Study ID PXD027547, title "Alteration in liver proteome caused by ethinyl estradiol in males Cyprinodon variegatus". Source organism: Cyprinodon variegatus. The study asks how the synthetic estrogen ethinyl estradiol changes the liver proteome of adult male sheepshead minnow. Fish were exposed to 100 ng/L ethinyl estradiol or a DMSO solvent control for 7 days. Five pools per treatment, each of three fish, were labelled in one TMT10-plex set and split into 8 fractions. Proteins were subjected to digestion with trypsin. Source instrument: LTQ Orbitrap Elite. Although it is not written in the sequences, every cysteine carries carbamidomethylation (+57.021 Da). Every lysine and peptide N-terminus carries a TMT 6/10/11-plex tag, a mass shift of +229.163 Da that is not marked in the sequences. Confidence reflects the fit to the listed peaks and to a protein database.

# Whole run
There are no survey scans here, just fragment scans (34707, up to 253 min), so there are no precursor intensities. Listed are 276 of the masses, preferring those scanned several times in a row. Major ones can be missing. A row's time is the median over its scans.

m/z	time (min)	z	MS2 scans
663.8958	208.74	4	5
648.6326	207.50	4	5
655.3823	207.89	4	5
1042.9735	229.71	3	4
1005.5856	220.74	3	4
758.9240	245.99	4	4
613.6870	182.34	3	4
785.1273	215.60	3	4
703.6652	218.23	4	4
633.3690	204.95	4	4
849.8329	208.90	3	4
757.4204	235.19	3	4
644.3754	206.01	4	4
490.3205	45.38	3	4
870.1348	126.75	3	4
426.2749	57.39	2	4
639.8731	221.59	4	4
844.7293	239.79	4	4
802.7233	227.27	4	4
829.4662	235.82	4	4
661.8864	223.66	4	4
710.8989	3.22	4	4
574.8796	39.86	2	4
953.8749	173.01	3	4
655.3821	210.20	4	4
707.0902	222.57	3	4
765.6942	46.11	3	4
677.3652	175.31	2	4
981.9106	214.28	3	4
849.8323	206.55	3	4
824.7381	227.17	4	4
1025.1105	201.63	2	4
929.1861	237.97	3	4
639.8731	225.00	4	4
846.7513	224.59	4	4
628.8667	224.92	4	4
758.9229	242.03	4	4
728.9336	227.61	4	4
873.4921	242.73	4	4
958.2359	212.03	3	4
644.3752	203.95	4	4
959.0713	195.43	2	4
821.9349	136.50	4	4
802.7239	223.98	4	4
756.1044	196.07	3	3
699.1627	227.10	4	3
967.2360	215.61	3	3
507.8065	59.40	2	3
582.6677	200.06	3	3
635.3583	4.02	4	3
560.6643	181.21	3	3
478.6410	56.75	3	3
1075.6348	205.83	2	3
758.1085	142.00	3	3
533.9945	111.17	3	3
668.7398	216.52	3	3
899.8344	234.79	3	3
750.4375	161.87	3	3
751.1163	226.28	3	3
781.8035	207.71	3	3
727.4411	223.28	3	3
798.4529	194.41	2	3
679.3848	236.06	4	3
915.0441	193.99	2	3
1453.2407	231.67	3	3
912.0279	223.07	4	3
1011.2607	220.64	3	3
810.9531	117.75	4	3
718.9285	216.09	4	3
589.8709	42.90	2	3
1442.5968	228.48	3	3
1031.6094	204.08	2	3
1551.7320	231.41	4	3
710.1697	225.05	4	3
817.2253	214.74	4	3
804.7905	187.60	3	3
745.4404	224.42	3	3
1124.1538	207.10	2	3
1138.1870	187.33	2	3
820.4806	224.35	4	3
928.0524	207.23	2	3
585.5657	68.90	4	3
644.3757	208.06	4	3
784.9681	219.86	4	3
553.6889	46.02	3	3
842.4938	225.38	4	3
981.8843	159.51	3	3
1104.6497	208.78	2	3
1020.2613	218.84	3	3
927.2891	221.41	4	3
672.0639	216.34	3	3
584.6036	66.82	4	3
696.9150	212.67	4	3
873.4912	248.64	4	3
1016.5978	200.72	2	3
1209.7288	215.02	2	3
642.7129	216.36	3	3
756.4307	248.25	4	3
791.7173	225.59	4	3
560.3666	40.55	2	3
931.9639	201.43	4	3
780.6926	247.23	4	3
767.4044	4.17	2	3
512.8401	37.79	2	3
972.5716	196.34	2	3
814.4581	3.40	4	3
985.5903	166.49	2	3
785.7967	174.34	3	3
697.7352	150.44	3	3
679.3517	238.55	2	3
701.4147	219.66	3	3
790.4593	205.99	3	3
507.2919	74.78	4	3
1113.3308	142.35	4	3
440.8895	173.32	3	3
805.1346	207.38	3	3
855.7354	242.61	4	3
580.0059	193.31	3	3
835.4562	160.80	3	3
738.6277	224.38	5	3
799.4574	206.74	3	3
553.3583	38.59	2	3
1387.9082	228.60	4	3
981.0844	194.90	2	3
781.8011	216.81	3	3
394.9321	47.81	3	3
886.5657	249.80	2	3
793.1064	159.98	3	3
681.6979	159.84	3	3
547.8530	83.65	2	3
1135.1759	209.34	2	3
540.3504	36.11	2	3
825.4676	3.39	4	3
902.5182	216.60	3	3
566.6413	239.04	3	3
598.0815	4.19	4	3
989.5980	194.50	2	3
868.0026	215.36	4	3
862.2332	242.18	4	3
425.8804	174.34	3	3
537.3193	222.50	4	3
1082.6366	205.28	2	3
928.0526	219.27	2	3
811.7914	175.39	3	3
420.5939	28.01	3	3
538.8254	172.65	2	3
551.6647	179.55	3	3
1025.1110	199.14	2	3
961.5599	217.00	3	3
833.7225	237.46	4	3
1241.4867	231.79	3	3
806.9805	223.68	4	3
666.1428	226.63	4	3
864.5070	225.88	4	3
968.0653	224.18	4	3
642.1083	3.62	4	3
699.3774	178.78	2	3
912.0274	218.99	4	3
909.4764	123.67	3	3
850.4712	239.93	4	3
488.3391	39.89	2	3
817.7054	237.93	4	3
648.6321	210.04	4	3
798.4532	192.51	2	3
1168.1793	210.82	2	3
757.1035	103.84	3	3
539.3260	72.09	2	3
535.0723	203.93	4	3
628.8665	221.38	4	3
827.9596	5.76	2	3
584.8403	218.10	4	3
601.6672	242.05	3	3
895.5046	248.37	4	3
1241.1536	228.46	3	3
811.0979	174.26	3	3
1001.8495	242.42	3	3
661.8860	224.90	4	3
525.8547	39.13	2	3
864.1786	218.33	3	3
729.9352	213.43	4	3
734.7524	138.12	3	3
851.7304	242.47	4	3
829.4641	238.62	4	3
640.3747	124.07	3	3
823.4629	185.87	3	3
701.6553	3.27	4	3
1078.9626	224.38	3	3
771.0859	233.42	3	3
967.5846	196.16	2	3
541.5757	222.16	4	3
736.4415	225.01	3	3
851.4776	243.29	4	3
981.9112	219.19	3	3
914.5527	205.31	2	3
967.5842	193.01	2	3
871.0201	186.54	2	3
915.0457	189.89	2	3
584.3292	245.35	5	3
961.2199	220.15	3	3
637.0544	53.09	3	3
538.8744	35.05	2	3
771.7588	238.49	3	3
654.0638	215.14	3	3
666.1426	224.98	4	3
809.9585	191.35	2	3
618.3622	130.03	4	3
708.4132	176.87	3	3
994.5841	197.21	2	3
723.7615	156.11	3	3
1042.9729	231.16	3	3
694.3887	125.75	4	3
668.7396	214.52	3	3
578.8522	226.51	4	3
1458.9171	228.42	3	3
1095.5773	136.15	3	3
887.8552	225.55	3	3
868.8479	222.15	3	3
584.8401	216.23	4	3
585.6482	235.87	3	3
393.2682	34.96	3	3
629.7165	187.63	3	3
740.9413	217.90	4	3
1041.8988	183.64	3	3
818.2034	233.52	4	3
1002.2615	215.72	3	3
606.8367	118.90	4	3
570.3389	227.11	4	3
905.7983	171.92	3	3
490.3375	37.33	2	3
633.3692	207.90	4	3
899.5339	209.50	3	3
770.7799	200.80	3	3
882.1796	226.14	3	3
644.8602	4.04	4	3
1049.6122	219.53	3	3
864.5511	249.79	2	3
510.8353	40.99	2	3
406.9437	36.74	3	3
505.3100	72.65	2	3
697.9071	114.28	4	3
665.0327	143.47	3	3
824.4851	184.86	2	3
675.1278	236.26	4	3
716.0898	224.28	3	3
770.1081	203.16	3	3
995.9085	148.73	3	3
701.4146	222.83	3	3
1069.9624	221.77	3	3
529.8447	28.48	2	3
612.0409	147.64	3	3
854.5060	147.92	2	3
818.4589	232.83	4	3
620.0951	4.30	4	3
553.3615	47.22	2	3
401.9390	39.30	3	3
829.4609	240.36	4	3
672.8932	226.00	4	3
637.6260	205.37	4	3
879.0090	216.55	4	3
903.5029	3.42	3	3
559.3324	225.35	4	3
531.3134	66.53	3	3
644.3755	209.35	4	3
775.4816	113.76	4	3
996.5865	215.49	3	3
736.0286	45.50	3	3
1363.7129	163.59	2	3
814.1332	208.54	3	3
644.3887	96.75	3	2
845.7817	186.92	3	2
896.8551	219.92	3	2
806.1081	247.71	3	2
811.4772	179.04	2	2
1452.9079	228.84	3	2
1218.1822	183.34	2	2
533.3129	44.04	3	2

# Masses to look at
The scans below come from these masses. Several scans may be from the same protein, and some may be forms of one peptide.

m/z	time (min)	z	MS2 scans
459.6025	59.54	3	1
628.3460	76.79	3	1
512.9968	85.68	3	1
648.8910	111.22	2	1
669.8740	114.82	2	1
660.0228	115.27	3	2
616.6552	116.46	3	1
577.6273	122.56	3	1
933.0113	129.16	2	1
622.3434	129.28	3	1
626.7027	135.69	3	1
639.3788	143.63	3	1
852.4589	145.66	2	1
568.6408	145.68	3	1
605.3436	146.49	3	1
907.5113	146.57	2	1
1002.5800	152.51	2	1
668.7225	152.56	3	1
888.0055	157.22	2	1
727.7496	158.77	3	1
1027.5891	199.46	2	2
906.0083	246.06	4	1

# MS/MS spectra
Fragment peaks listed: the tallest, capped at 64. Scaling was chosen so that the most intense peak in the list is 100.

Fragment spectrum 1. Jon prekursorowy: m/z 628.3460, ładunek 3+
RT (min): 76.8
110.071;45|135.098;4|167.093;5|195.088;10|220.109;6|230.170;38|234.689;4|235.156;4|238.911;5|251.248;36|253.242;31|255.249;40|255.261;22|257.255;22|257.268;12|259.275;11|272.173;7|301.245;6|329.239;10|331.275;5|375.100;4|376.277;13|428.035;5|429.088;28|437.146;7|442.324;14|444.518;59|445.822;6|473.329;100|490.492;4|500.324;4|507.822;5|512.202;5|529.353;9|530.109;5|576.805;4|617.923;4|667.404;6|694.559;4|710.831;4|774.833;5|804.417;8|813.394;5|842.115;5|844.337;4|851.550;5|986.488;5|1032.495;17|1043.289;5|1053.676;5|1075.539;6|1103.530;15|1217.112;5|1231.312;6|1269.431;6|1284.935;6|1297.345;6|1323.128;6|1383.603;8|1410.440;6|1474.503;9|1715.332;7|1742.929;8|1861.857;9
Fragment matches: 110.07: Imm-H; 230.17: whole tag; 301.25: a(1); 329.24: b(1); 376.28: y(1); 442.32: b(2); 473.33: y(2); 529.35: b(3); 667.40: y(4); 804.42: b(5); 1032.50: b(9); 1075.54: a(10); 1103.53: b(10)
Call: VISCDGGGGALGHPK 0.99
Protein: NADH dehydrogenase [ubiquinone] iron-sulfur protein 6, mitochondrial (A0A3Q2E9L2)

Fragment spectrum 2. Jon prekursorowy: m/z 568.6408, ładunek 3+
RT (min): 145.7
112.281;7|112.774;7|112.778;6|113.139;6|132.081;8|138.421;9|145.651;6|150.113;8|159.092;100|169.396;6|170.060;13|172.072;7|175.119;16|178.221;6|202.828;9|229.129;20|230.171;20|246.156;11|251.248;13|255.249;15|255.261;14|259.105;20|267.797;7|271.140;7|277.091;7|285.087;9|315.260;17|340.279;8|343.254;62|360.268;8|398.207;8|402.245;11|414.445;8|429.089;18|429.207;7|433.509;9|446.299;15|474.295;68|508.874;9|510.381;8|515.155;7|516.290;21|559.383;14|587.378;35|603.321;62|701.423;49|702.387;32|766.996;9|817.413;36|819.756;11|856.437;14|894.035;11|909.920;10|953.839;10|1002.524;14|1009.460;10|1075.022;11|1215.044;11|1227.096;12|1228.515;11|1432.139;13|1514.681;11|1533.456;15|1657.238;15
Fragment matches: 159.09: Imm-W; 172.07: int(NG); 175.12: y(1); 229.13: y(2)-NH3; 230.17: whole tag; 246.16: y(2); 259.11: int(SNG); 271.14: int(NGV); 315.26: a(1); 343.25: b(1); 402.25: y(4); 446.30: a(2); 474.30: b(2); 516.29: y(5); 559.38: a(3); 587.38: b(3); 603.32: y(6); 701.42: b(4); 702.39: y(7); 817.41: y(8); 1002.52: b(6)
Call: LMLNWDVSNGVAR 0.99
Protein: Urocanate hydratase (A0A3Q2CGQ3)

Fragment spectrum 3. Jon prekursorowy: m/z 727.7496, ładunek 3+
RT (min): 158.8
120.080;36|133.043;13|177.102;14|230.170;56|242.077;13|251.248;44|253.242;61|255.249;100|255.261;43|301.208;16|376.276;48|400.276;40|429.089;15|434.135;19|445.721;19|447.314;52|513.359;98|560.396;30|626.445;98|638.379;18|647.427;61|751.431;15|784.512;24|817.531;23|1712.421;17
Fragment matches: 120.08: Imm-F; 133.04: Imm-C(cam); 230.17: whole tag; 301.21: b(1); 376.28: y(1); 400.28: b(2); 434.14: int(TGCD); 447.31: y(2); 513.36: b(3); 560.40: y(3); 626.45: b(4); 647.43: y(4); 784.51: b(6); 817.53: y(6)
Call: AVLITGCDTGFGLSLAK 0.99
Protein: 3-hydroxybutyrate dehydrogenase, type 1 (A0A3Q2ECZ2)

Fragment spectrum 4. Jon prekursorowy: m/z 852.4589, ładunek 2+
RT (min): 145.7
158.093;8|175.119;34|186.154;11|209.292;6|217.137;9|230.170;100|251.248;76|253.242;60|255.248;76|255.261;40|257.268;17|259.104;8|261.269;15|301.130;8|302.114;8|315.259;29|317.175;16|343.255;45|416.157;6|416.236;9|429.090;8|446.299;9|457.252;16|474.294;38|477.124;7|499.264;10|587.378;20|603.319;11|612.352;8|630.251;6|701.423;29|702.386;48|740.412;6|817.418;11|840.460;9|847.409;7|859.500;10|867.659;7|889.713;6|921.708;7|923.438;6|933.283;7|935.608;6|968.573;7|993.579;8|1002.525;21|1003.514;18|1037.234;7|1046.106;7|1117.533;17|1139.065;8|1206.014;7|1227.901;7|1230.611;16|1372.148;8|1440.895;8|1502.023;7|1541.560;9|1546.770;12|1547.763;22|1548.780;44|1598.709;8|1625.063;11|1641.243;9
Same neutral mass as scan 2, at another charge and at about the same time. Recurring here: that scan's b(2), b(3), b(4), b(6), y(1), y(6), y(7) and y(8).
Fragment matches: 158.09: y(1)-NH3; 175.12: y(1); 230.17: whole tag; 259.10: int(SNG); 315.26: a(1); 343.26: b(1); 416.16: int(NWD); 446.30: a(2); 474.29: b(2); 499.26: y(5)-NH3; 587.38: b(3); 603.32: y(6); 701.42: b(4); 702.39: y(7); 817.42: y(8); 1002.53: b(6); 1117.53: y(10); 1230.61: y(11)
Call: LMLNWDVSNGVAR 0.99
Protein: Urocanate hydratase (A0A3Q2CGQ3)

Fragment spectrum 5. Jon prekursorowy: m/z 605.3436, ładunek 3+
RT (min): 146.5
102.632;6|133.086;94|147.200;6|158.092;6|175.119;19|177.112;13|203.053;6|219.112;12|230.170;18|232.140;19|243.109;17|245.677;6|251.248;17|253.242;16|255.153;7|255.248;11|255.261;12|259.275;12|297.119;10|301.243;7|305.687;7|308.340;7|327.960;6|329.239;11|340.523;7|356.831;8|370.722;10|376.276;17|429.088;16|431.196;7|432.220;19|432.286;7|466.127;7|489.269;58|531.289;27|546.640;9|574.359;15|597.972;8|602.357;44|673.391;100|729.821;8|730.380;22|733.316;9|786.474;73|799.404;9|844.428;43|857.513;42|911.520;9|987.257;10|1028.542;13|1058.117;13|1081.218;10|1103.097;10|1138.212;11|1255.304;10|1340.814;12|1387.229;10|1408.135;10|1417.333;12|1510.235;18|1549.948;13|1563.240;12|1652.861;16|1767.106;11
Fragment matches: 158.09: y(1)-NH3; 175.12: y(1); 230.17: whole tag; 232.14: y(2); 243.11: int(NQ); 301.24: a(1); 329.24: b(1); 432.22: y(4); 489.27: b(2); 531.29: y(5); 574.36: a(3); 602.36: b(3); 673.39: b(4); 730.38: y(7); 786.47: b(5); 844.43: y(8); 857.51: b(6); 1028.54: y(10)
Call: VCIALAINQAVAEGR 0.99
Protein: Urocanate hydratase (A0A3Q2CGQ3)

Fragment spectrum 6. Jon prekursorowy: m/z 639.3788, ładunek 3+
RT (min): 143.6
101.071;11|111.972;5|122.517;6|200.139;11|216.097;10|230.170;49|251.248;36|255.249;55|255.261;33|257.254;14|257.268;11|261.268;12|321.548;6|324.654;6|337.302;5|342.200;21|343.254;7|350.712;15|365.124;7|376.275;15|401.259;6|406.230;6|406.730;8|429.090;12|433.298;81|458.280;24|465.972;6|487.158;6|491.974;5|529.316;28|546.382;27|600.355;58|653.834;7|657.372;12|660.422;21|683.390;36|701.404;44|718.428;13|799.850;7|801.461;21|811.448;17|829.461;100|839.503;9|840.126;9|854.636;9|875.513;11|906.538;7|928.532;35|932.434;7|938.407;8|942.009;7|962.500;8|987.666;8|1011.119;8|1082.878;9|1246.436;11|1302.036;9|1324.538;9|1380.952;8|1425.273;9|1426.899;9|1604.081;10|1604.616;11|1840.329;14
Fragment matches: 101.07: Imm-Q; 216.10: int(SQ); 230.17: whole tag; 343.25: b(1); 376.28: y(1); 433.30: y(2); 458.28: b(2); 529.32: b(3); 546.38: y(3); 600.36: b(4); 660.42: y(4); 683.39: b(5)-H2O; 701.40: b(5); 801.46: a(6); 811.45: b(6)-H2O; 829.46: b(6); 875.51: y(6); 928.53: b(7)
Call: LDAATQVISQNLGK 0.99
Protein: FAS-associated death domain protein-like (A0A3Q2CZW9)

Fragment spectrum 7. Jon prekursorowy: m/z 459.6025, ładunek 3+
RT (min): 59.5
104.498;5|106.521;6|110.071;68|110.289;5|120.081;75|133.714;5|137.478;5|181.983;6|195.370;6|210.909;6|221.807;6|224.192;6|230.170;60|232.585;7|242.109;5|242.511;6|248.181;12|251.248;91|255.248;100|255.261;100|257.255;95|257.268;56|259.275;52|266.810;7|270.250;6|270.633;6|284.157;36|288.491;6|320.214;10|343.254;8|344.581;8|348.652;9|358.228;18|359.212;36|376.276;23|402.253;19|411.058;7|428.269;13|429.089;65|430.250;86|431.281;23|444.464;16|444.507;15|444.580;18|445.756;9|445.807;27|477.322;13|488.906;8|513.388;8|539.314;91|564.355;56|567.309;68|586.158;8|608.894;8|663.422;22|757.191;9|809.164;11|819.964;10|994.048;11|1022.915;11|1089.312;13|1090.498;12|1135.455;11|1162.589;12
Fragment matches: 110.07: Imm-H; 120.08: Imm-F; 230.17: whole tag; 284.16: b(3) 2+; 359.21: b(1); 376.28: y(1); 402.25: a(2); 430.25: b(2); 477.32: y(2); 539.31: a(3); 564.36: y(3); 567.31: b(3); 663.42: y(4)
Call: EAHFVSTK 0.99
Protein: Large ribosomal subunit protein eL21 (A0A3Q2CLZ0)

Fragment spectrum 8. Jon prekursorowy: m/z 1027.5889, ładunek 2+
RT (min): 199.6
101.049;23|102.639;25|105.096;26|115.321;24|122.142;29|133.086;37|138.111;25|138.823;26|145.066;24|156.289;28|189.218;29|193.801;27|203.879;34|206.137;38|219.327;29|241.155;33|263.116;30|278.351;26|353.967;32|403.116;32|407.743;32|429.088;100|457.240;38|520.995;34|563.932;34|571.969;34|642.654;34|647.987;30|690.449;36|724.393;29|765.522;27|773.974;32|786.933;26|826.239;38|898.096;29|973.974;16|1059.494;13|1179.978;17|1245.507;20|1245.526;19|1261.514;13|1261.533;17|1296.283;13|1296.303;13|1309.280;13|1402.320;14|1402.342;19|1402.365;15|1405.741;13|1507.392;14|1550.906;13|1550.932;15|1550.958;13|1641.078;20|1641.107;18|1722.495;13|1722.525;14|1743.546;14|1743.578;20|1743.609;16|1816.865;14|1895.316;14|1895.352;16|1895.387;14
Fragment matches: no assignments
Call: not identified

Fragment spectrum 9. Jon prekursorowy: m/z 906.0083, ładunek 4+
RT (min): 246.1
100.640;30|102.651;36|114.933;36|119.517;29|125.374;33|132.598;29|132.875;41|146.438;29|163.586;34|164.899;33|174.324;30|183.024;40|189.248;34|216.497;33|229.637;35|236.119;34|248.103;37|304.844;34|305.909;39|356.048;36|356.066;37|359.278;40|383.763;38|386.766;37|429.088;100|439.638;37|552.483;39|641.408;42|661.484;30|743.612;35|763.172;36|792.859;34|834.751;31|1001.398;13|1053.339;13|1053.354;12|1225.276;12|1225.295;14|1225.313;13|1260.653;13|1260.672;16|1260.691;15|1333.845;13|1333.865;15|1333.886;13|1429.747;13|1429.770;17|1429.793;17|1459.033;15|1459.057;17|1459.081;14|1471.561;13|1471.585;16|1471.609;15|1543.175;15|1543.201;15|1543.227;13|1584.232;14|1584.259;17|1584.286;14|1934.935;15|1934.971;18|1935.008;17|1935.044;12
Fragment matches: no assignments
Call: no reliable match

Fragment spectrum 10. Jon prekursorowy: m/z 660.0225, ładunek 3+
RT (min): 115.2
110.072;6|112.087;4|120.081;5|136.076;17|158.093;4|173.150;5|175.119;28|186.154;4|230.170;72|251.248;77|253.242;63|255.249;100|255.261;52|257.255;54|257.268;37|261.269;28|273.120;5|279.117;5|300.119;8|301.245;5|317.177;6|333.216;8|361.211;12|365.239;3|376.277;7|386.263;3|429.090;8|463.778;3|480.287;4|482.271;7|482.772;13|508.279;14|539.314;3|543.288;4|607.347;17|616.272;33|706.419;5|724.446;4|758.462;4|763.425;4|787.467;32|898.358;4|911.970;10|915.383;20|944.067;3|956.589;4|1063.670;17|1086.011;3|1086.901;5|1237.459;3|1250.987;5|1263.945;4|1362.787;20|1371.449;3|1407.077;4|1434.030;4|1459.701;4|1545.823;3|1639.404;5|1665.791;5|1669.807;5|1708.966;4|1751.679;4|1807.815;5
Fragment matches: 112.09: Imm-R-NH3; 120.08: Imm-F; 136.08: Imm-Y; 158.09: y(1)-NH3; 175.12: y(1); 230.17: whole tag; 273.12: y(2)-NH3; 300.12: int(PSD); 333.22: a(1); 361.21: b(1); 480.29: a(2); 508.28: b(2); 607.35: b(3); 616.27: y(4); 706.42: b(4); 763.43: b(9) 2+; 898.36: y(7)-NH3; 915.38: y(7); 1063.67: b(5); 1362.79: b(8)
Call: MFVVKPSDYYDR 0.99
Protein: NADH dehydrogenase [ubiquinone] 1 beta subcomplex subunit 5, mitochondrial (A0A3Q2CLE3)

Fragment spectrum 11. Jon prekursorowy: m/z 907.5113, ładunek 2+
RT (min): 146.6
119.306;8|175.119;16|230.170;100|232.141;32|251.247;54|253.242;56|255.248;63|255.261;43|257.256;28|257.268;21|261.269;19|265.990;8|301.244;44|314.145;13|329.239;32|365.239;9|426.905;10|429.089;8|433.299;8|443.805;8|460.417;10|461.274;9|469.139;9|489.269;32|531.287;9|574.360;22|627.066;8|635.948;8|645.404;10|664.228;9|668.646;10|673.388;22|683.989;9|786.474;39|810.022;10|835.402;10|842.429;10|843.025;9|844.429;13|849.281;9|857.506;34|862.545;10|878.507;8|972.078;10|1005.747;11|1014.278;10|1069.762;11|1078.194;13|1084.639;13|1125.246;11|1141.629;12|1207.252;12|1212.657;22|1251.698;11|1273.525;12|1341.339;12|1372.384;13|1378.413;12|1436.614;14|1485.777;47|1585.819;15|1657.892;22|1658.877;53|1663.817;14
Same neutral mass as scan 5, in a different charge state and at about the same time. Recurring here: that scan's b(2), b(4), b(5), b(6), y(1), y(2), y(5) and y(8).
Fragment matches: 175.12: y(1); 230.17: whole tag; 232.14: y(2); 301.24: a(1); 314.15: int(NQA); 329.24: b(1); 461.27: a(2); 489.27: b(2); 531.29: y(5); 574.36: a(3); 673.39: b(4); 786.47: b(5); 844.43: y(8); 857.51: b(6); 1084.64: b(8); 1141.63: y(11); 1212.66: y(12); 1485.78: y(14)
Call: VCIALAINQAVAEGR 0.99
Protein: Urocanate hydratase (A0A3Q2CGQ3)

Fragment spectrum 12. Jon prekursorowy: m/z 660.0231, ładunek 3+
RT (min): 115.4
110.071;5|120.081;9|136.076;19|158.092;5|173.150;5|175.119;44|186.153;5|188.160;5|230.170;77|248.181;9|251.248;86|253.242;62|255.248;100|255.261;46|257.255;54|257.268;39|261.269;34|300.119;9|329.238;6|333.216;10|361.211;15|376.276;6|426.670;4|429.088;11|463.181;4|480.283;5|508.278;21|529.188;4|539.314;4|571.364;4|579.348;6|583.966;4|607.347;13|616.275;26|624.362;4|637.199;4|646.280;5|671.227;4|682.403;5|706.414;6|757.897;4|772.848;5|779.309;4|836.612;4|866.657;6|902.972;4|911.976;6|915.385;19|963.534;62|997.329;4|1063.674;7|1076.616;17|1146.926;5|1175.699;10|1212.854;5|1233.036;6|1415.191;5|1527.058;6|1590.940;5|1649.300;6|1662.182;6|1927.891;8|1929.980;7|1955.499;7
The same precursor as scan 10 and at about the same time. Shared peaks include that scan's b(1), b(2), b(3), b(4), b(5), y(1), y(4) and y(7).
Fragment matches: 120.08: Imm-F; 136.08: Imm-Y; 158.09: y(1)-NH3; 175.12: y(1); 230.17: whole tag; 300.12: int(PSD); 333.22: a(1); 361.21: b(1); 463.18: int(PSDY); 480.28: a(2); 508.28: b(2); 579.35: a(3); 607.35: b(3); 616.28: y(4); 706.41: b(4); 915.39: y(7); 1063.67: b(5)
Call: MFVVKPSDYYDR 0.99
Protein: NADH dehydrogenase [ubiquinone] 1 beta subcomplex subunit 5, mitochondrial (A0A3Q2CLE3)

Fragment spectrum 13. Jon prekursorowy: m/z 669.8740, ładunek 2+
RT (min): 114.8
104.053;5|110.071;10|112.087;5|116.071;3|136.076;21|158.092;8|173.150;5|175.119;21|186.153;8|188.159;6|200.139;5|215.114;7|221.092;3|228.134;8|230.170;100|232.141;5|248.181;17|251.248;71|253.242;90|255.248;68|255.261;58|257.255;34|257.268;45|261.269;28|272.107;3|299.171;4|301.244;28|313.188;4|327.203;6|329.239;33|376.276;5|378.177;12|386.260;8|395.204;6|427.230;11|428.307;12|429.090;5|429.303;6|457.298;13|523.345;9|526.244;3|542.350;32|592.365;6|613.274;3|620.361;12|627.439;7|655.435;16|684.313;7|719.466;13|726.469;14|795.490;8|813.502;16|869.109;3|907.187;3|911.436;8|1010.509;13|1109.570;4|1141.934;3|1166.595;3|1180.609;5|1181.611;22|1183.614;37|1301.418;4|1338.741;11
Fragment matches: 104.05: Imm-M; 112.09: Imm-R-NH3; 136.08: Imm-Y; 158.09: y(1)-NH3; 175.12: y(1); 215.11: y(2)-NH3; 230.17: whole tag; 232.14: y(2); 299.17: int(NIA); 301.24: a(1); 327.20: int(VNI); 329.24: b(1); 378.18: y(3)-NH3; 395.20: y(3); 428.31: b(2); 526.24: y(4); 542.35: b(3); 613.27: y(5); 627.44: a(4); 655.44: b(4); 684.31: y(6); 726.47: b(5); 795.49: b(6)-H2O; 813.50: b(6); 911.44: y(8); 1010.51: y(9); 1338.74: prec
Call: VVNIASMYGR 0.99
Protein: 3-hydroxybutyrate dehydrogenase, type 1 (A0A3Q2ECZ2)

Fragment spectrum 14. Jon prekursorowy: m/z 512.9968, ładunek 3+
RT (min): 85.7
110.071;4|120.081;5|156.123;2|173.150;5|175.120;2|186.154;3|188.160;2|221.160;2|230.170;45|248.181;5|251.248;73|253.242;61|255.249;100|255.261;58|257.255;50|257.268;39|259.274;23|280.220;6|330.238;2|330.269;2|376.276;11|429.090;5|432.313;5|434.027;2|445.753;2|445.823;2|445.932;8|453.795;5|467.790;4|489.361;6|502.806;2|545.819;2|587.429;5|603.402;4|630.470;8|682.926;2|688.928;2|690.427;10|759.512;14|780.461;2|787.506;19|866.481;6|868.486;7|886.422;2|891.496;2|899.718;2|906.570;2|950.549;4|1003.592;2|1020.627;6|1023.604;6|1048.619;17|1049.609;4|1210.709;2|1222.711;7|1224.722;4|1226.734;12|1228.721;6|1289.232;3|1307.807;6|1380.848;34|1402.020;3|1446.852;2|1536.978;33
Fragment matches: 120.08: Imm-F; 230.17: whole tag; 376.28: y(1); 467.79: b(4) 2+; 489.36: y(2); 587.43: b(1); 603.40: y(3); 630.47: a(2); 759.51: a(3); 787.51: b(3); 950.55: y(6); 1020.63: a(5); 1048.62: b(5); 1536.98: prec
Call: KAEFNLK 0.75
Protein: Mannosyl-oligosaccharide glucosidase (A0A3Q2GA17), if the peptide is right

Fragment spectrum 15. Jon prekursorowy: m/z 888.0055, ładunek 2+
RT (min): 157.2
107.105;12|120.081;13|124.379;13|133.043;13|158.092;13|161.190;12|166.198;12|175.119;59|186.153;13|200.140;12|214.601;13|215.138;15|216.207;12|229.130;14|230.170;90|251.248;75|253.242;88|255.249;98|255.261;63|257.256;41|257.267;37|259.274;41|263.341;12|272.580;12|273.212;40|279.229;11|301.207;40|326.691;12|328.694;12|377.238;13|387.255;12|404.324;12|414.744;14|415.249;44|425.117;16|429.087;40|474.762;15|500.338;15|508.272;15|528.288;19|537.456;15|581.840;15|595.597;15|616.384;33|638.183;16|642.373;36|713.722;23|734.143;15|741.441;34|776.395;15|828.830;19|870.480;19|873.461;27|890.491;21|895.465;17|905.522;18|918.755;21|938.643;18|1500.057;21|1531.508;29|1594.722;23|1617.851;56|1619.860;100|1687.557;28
Fragment matches: 120.08: Imm-F; 158.09: y(1)-NH3; 175.12: y(1); 229.13: y(2)-NH3; 230.17: whole tag; 273.21: a(1); 301.21: b(1); 387.26: a(2); 415.25: b(2); 500.34: a(3); 642.37: b(4); 741.44: b(5); 870.48: b(6); 905.52: y(8)
Call: ANINVENAFLTLAR 0.90
Protein: small monomeric GTPase (A0A3Q2C970)

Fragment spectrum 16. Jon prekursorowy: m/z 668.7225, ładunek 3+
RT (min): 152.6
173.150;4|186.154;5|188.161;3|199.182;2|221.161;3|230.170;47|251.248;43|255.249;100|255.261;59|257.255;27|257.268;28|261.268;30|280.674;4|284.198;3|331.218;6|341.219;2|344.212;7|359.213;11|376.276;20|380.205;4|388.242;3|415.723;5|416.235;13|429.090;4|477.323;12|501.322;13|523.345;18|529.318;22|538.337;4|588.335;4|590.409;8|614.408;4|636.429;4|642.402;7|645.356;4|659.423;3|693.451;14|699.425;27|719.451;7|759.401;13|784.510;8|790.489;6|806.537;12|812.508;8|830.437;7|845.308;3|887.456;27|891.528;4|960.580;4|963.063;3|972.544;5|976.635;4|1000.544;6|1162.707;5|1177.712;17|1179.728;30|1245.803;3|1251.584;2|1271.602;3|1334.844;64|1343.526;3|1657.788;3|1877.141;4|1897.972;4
Fragment matches: 230.17: whole tag; 344.21: b(1); 376.28: y(1); 477.32: y(2); 588.34: b(3); 590.41: y(3); 645.36: b(4); 719.45: y(4); 759.40: b(5); 790.49: y(5); 830.44: b(6); 887.46: b(7); 891.53: y(6); 972.54: a(8); 1000.54: b(8)
Call: NPFGNAGLLTAEITK 0.90
Protein: Very long-chain specific acyl-CoA dehydrogenase, mitochondrial (A0A3Q2CGW1)

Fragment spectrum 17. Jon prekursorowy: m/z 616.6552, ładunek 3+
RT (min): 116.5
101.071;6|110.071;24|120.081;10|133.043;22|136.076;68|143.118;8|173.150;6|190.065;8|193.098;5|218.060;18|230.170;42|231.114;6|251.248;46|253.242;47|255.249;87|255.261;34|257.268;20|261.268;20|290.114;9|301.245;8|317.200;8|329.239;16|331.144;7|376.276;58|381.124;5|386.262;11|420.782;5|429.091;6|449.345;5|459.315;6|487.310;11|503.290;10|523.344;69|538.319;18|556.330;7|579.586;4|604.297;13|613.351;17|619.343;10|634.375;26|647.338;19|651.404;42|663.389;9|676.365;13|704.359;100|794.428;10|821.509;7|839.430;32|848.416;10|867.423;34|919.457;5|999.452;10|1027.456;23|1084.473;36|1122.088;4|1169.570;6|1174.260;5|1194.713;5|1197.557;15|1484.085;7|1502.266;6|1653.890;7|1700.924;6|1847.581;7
Fragment matches: 101.07: Imm-Q; 120.08: Imm-F; 133.04: Imm-C(cam); 136.08: Imm-Y; 190.07: int(CG-CO); 218.06: int(CG); 230.17: whole tag; 301.25: a(1); 329.24: b(1); 331.14: int(CGL); 376.28: y(1); 381.12: int(CGY); 386.26: b(2); 459.32: a(3); 487.31: b(3); 523.34: y(2); 619.34: a(4); 634.38: y(3)-NH3; 647.34: b(4); 651.40: y(3); 676.37: a(5); 704.36: b(5); 821.51: y(5); 839.43: a(6); 867.42: b(6); 1027.46: b(7); 1084.47: b(8); 1169.57: a(9); 1197.56: b(9)
Call: VGTCGYCGLQFK 0.99
Protein: NADH dehydrogenase [ubiquinone] iron-sulfur protein 6, mitochondrial (A0A3Q2E9L2)
Further peaks fit a co-eluting peptide: VCDLMAHMASKE [z=3] - 604.30: b(3); 663.39: y(4); 794.43: y(5); 848.42: b(5); 919.46: b(6)

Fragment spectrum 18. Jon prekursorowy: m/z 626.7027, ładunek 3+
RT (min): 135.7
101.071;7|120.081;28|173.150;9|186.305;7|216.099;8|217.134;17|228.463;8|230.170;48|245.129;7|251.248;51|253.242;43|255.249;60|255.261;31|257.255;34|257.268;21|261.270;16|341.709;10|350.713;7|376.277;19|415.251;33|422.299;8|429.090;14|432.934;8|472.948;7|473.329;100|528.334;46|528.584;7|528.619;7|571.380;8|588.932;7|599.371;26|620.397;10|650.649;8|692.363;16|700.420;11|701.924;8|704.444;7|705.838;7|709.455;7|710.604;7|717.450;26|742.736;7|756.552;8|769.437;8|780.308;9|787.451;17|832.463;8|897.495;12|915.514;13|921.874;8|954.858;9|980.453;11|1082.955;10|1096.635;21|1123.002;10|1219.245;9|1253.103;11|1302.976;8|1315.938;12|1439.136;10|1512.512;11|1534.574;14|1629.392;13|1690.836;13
Fragment matches: 101.07: Imm-Q; 120.08: Imm-F; 230.17: whole tag; 350.71: y(4)-NH3 2+; 376.28: y(1); 415.25: b(2); 473.33: y(2); 528.33: b(3); 571.38: a(4); 599.37: b(4); 620.40: y(3); 700.42: b(5); 717.45: y(4); 769.44: b(6)-H2O; 787.45: b(6); 897.50: b(7)-H2O; 915.51: b(7)
Call: GQIATSQVFPFPK 0.99
Protein: Very long-chain specific acyl-CoA dehydrogenase, mitochondrial (A0A3Q2CGW1)

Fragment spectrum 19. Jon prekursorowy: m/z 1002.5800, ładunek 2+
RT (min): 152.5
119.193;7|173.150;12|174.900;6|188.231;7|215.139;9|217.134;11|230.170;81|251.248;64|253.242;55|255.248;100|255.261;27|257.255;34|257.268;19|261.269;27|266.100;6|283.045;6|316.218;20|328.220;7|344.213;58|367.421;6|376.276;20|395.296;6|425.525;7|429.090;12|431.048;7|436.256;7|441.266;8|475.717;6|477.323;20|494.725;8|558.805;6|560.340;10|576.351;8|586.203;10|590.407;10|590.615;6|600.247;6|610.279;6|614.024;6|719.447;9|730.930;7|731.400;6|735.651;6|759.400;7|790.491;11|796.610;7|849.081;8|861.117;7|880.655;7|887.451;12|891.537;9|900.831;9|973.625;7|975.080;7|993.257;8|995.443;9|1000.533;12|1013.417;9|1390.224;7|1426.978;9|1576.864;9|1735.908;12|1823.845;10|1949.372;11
Same neutral mass as scan 16, in a different charge state and at about the same time. Shared peaks include scan 16's b(7), b(8), y(1), y(2), y(3), y(4), y(5) and y(6).
Fragment matches: 230.17: whole tag; 316.22: a(1); 328.22: int(LLT); 344.21: b(1); 376.28: y(1); 441.27: b(2); 477.32: y(2); 560.34: a(3); 590.41: y(3); 719.45: y(4); 731.40: a(5); 759.40: b(5); 790.49: y(5); 887.45: b(7); 891.54: y(6); 1000.53: b(8)
Call: NPFGNAGLLTAEITK 0.99
Protein: Very long-chain specific acyl-CoA dehydrogenase, mitochondrial (A0A3Q2CGW1)

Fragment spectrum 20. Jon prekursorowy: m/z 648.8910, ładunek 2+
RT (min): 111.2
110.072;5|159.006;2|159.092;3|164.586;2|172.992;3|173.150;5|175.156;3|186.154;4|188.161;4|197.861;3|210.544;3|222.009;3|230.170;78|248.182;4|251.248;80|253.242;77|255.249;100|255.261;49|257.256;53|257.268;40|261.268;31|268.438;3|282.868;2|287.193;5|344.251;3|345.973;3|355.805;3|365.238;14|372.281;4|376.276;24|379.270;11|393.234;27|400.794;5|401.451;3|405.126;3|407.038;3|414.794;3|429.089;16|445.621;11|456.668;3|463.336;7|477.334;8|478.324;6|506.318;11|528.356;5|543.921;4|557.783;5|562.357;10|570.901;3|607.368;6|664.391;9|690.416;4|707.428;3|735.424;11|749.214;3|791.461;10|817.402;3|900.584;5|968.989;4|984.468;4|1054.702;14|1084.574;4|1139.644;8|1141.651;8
Fragment matches: 159.09: Imm-W; 230.17: whole tag; 365.24: a(1); 376.28: y(1); 393.23: b(1); 478.32: a(2); 506.32: b(2); 562.36: y(2); 607.37: b(3); 664.39: b(4); 690.42: y(4); 707.43: a(5); 735.42: b(5); 791.46: y(5)
Call: YITGAWK 0.98
Protein: Dolichyl-phosphate beta-glucosyltransferase (A0A3Q2DZY3)

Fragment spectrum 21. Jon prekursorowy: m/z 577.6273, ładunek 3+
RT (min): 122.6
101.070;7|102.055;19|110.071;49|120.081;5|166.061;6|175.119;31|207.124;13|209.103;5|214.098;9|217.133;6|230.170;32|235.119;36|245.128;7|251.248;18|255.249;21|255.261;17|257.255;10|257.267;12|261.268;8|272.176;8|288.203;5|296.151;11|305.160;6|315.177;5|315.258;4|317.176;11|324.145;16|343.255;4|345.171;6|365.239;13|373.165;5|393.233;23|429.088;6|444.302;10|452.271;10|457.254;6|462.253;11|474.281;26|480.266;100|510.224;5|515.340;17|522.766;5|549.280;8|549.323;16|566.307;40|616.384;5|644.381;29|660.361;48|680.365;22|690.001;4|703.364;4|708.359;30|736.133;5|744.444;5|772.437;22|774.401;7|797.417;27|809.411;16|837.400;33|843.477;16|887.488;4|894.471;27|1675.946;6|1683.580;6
Fragment matches: 102.06: Imm-E; 110.07: Imm-H; 175.12: y(1); 207.12: int(PH-CO); 230.17: whole tag; 235.12: int(PH); 288.20: y(2); 296.15: int(HW-CO); 324.15: int(HW); 345.17: int(WW-CO); 365.24: a(1); 373.17: int(WW); 393.23: b(1); 452.27: a(2); 457.25: y(3)-NH3; 462.25: b(2)-H2O; 474.28: y(3); 480.27: b(2); 510.22: int(HWW); 549.32: a(3); 660.36: y(4); 680.37: a(4); 708.36: b(4); 797.42: y(5); 809.41: a(5); 837.40: b(5); 894.47: y(6)
Call: YSPMEPHWWIR 0.99
Protein: 3-hydroxybutyrate dehydrogenase, type 1 (A0A3Q2ECZ2)
Further peaks fit a co-eluting peptide: LTAEQALAHPFFR [z=3] - 444.30: b(2); 515.34: b(3); 566.31: y(4); 644.38: b(4); 703.36: y(5); 772.44: b(5); 774.40: y(6); 843.48: b(6); 887.49: y(7)

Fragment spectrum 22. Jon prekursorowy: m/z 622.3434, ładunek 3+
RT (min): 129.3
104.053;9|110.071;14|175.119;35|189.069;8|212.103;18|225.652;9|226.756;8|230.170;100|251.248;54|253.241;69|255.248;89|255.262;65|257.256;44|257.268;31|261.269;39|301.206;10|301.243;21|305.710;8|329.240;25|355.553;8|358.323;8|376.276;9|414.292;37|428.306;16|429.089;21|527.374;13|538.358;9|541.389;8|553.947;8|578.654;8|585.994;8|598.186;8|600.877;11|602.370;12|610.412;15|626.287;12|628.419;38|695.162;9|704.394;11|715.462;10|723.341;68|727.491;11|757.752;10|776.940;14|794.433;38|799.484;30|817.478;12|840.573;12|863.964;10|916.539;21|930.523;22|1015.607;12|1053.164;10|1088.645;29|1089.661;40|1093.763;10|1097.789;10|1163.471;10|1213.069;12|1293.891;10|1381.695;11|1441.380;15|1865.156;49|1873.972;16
Fragment matches: 104.05: Imm-M; 175.12: y(1); 230.17: whole tag; 301.21: b(1); 414.29: b(2); 527.37: b(3); 610.41: b(4)-H2O; 626.29: y(5); 628.42: b(4); 723.34: y(6); 799.48: b(6); 930.52: b(7)
Call: AIITNGMVIPNYSSR 0.99
Protein: Urocanate hydratase (A0A3Q2CGQ3)

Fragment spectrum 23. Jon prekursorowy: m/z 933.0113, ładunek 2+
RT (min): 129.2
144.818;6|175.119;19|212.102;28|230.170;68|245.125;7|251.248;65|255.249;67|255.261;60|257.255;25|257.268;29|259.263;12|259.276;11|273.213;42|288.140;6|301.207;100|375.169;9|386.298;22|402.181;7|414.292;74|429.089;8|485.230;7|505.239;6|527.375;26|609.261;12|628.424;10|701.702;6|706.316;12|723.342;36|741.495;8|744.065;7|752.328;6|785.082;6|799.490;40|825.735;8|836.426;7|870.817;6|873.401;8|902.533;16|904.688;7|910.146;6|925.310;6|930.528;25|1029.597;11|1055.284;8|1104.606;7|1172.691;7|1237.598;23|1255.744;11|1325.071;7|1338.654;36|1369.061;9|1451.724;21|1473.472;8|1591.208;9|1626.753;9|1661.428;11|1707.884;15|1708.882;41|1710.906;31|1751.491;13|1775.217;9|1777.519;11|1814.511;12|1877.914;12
The same neutral mass as scan 22, in a different charge state and at about the same time. Shared peaks include that scan's b(1), b(2), b(3), b(4), b(6), b(7), y(1) and y(6).
Fragment matches: 175.12: y(1); 212.10: int(PN); 230.17: whole tag; 245.13: y(2)-NH3; 273.21: a(1); 288.14: int(GMV); 301.21: b(1); 375.17: int(PNY); 386.30: a(2); 402.18: int(NGMV); 414.29: b(2); 527.38: b(3); 609.26: y(5)-NH3; 628.42: b(4); 706.32: y(6)-NH3; 723.34: y(6); 799.49: b(6); 836.43: y(7); 902.53: a(7); 930.53: b(7); 1029.60: b(8); 1237.60: y(11); 1338.65: y(12); 1451.72: y(13)
Call: AIITNGMVIPNYSSR 0.99
Protein: Urocanate hydratase (A0A3Q2CGQ3)

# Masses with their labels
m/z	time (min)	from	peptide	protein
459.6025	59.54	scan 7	EAHFVSTK	Large ribosomal subunit protein eL21 (A0A3Q2CLZ0)
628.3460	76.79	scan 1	VISCDGGGGALGHPK	NADH dehydrogenase [ubiquinone] iron-sulfur protein 6, mitochondrial (A0A3Q2E9L2)
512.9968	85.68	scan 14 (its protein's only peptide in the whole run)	KAEFNLK (uncertain)	Mannosyl-oligosaccharide glucosidase (A0A3Q2GA17), if the peptide is right (rests on one peptide)
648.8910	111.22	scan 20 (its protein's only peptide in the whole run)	YITGAWK	Dolichyl-phosphate beta-glucosyltransferase (A0A3Q2DZY3) (rests on one peptide)
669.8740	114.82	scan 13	VVNIASMYGR	3-hydroxybutyrate dehydrogenase, type 1 (A0A3Q2ECZ2)
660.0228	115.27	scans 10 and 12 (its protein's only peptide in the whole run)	MFVVKPSDYYDR	NADH dehydrogenase [ubiquinone] 1 beta subcomplex subunit 5, mitochondrial (A0A3Q2CLE3) (rests on one peptide)
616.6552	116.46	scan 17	VGTCGYCGLQFK	NADH dehydrogenase [ubiquinone] iron-sulfur protein 6, mitochondrial (A0A3Q2E9L2)
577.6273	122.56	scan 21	YSPMEPHWWIR	3-hydroxybutyrate dehydrogenase, type 1 (A0A3Q2ECZ2)
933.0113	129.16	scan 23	AIITNGMVIPNYSSR	Urocanate hydratase (A0A3Q2CGQ3)
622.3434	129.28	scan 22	AIITNGMVIPNYSSR	Urocanate hydratase (A0A3Q2CGQ3)
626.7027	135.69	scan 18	GQIATSQVFPFPK	Very long-chain specific acyl-CoA dehydrogenase, mitochondrial (A0A3Q2CGW1)
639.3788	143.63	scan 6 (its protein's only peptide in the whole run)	LDAATQVISQNLGK	FAS-associated death domain protein-like (A0A3Q2CZW9) (rests on one peptide)
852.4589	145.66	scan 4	LMLNWDVSNGVAR	Urocanate hydratase (A0A3Q2CGQ3)
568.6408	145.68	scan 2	LMLNWDVSNGVAR	Urocanate hydratase (A0A3Q2CGQ3)
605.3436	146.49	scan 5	VCIALAINQAVAEGR	Urocanate hydratase (A0A3Q2CGQ3)
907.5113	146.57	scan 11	VCIALAINQAVAEGR	Urocanate hydratase (A0A3Q2CGQ3)
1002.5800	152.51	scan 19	NPFGNAGLLTAEITK	Very long-chain specific acyl-CoA dehydrogenase, mitochondrial (A0A3Q2CGW1)
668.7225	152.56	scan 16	NPFGNAGLLTAEITK	Very long-chain specific acyl-CoA dehydrogenase, mitochondrial (A0A3Q2CGW1)
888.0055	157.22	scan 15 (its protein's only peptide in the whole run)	ANINVENAFLTLAR	small monomeric GTPase (A0A3Q2C970) (rests on one peptide)
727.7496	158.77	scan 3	AVLITGCDTGFGLSLAK	3-hydroxybutyrate dehydrogenase, type 1 (A0A3Q2ECZ2)
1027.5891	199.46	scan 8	unknown	-
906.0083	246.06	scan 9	unknown	-

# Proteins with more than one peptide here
- Scans 1 and 17: 2 peptides of NADH dehydrogenase [ubiquinone] iron-sulfur protein 6, mitochondrial (A0A3Q2E9L2). These scans cover residues 88-102 and 113-124 of its 129 residues.
- Scans 2, 4, 5, 11, 22 and 23: 3 peptides of Urocanate hydratase (A0A3Q2CGQ3). These scans cover residues 174-188, 519-533 and 620-632 of its 675 residues.
- Scans 3, 13 and 21: 3 peptides of 3-hydroxybutyrate dehydrogenase, type 1 (A0A3Q2ECZ2). These scans cover residues 76-92, 209-218 and 334-344 of its 361 residues.
- Scans 16, 18 and 19: 2 peptides of Very long-chain specific acyl-CoA dehydrogenase, mitochondrial (A0A3Q2CGW1). These scans cover residues 84-96 and 497-511 of its 658 residues.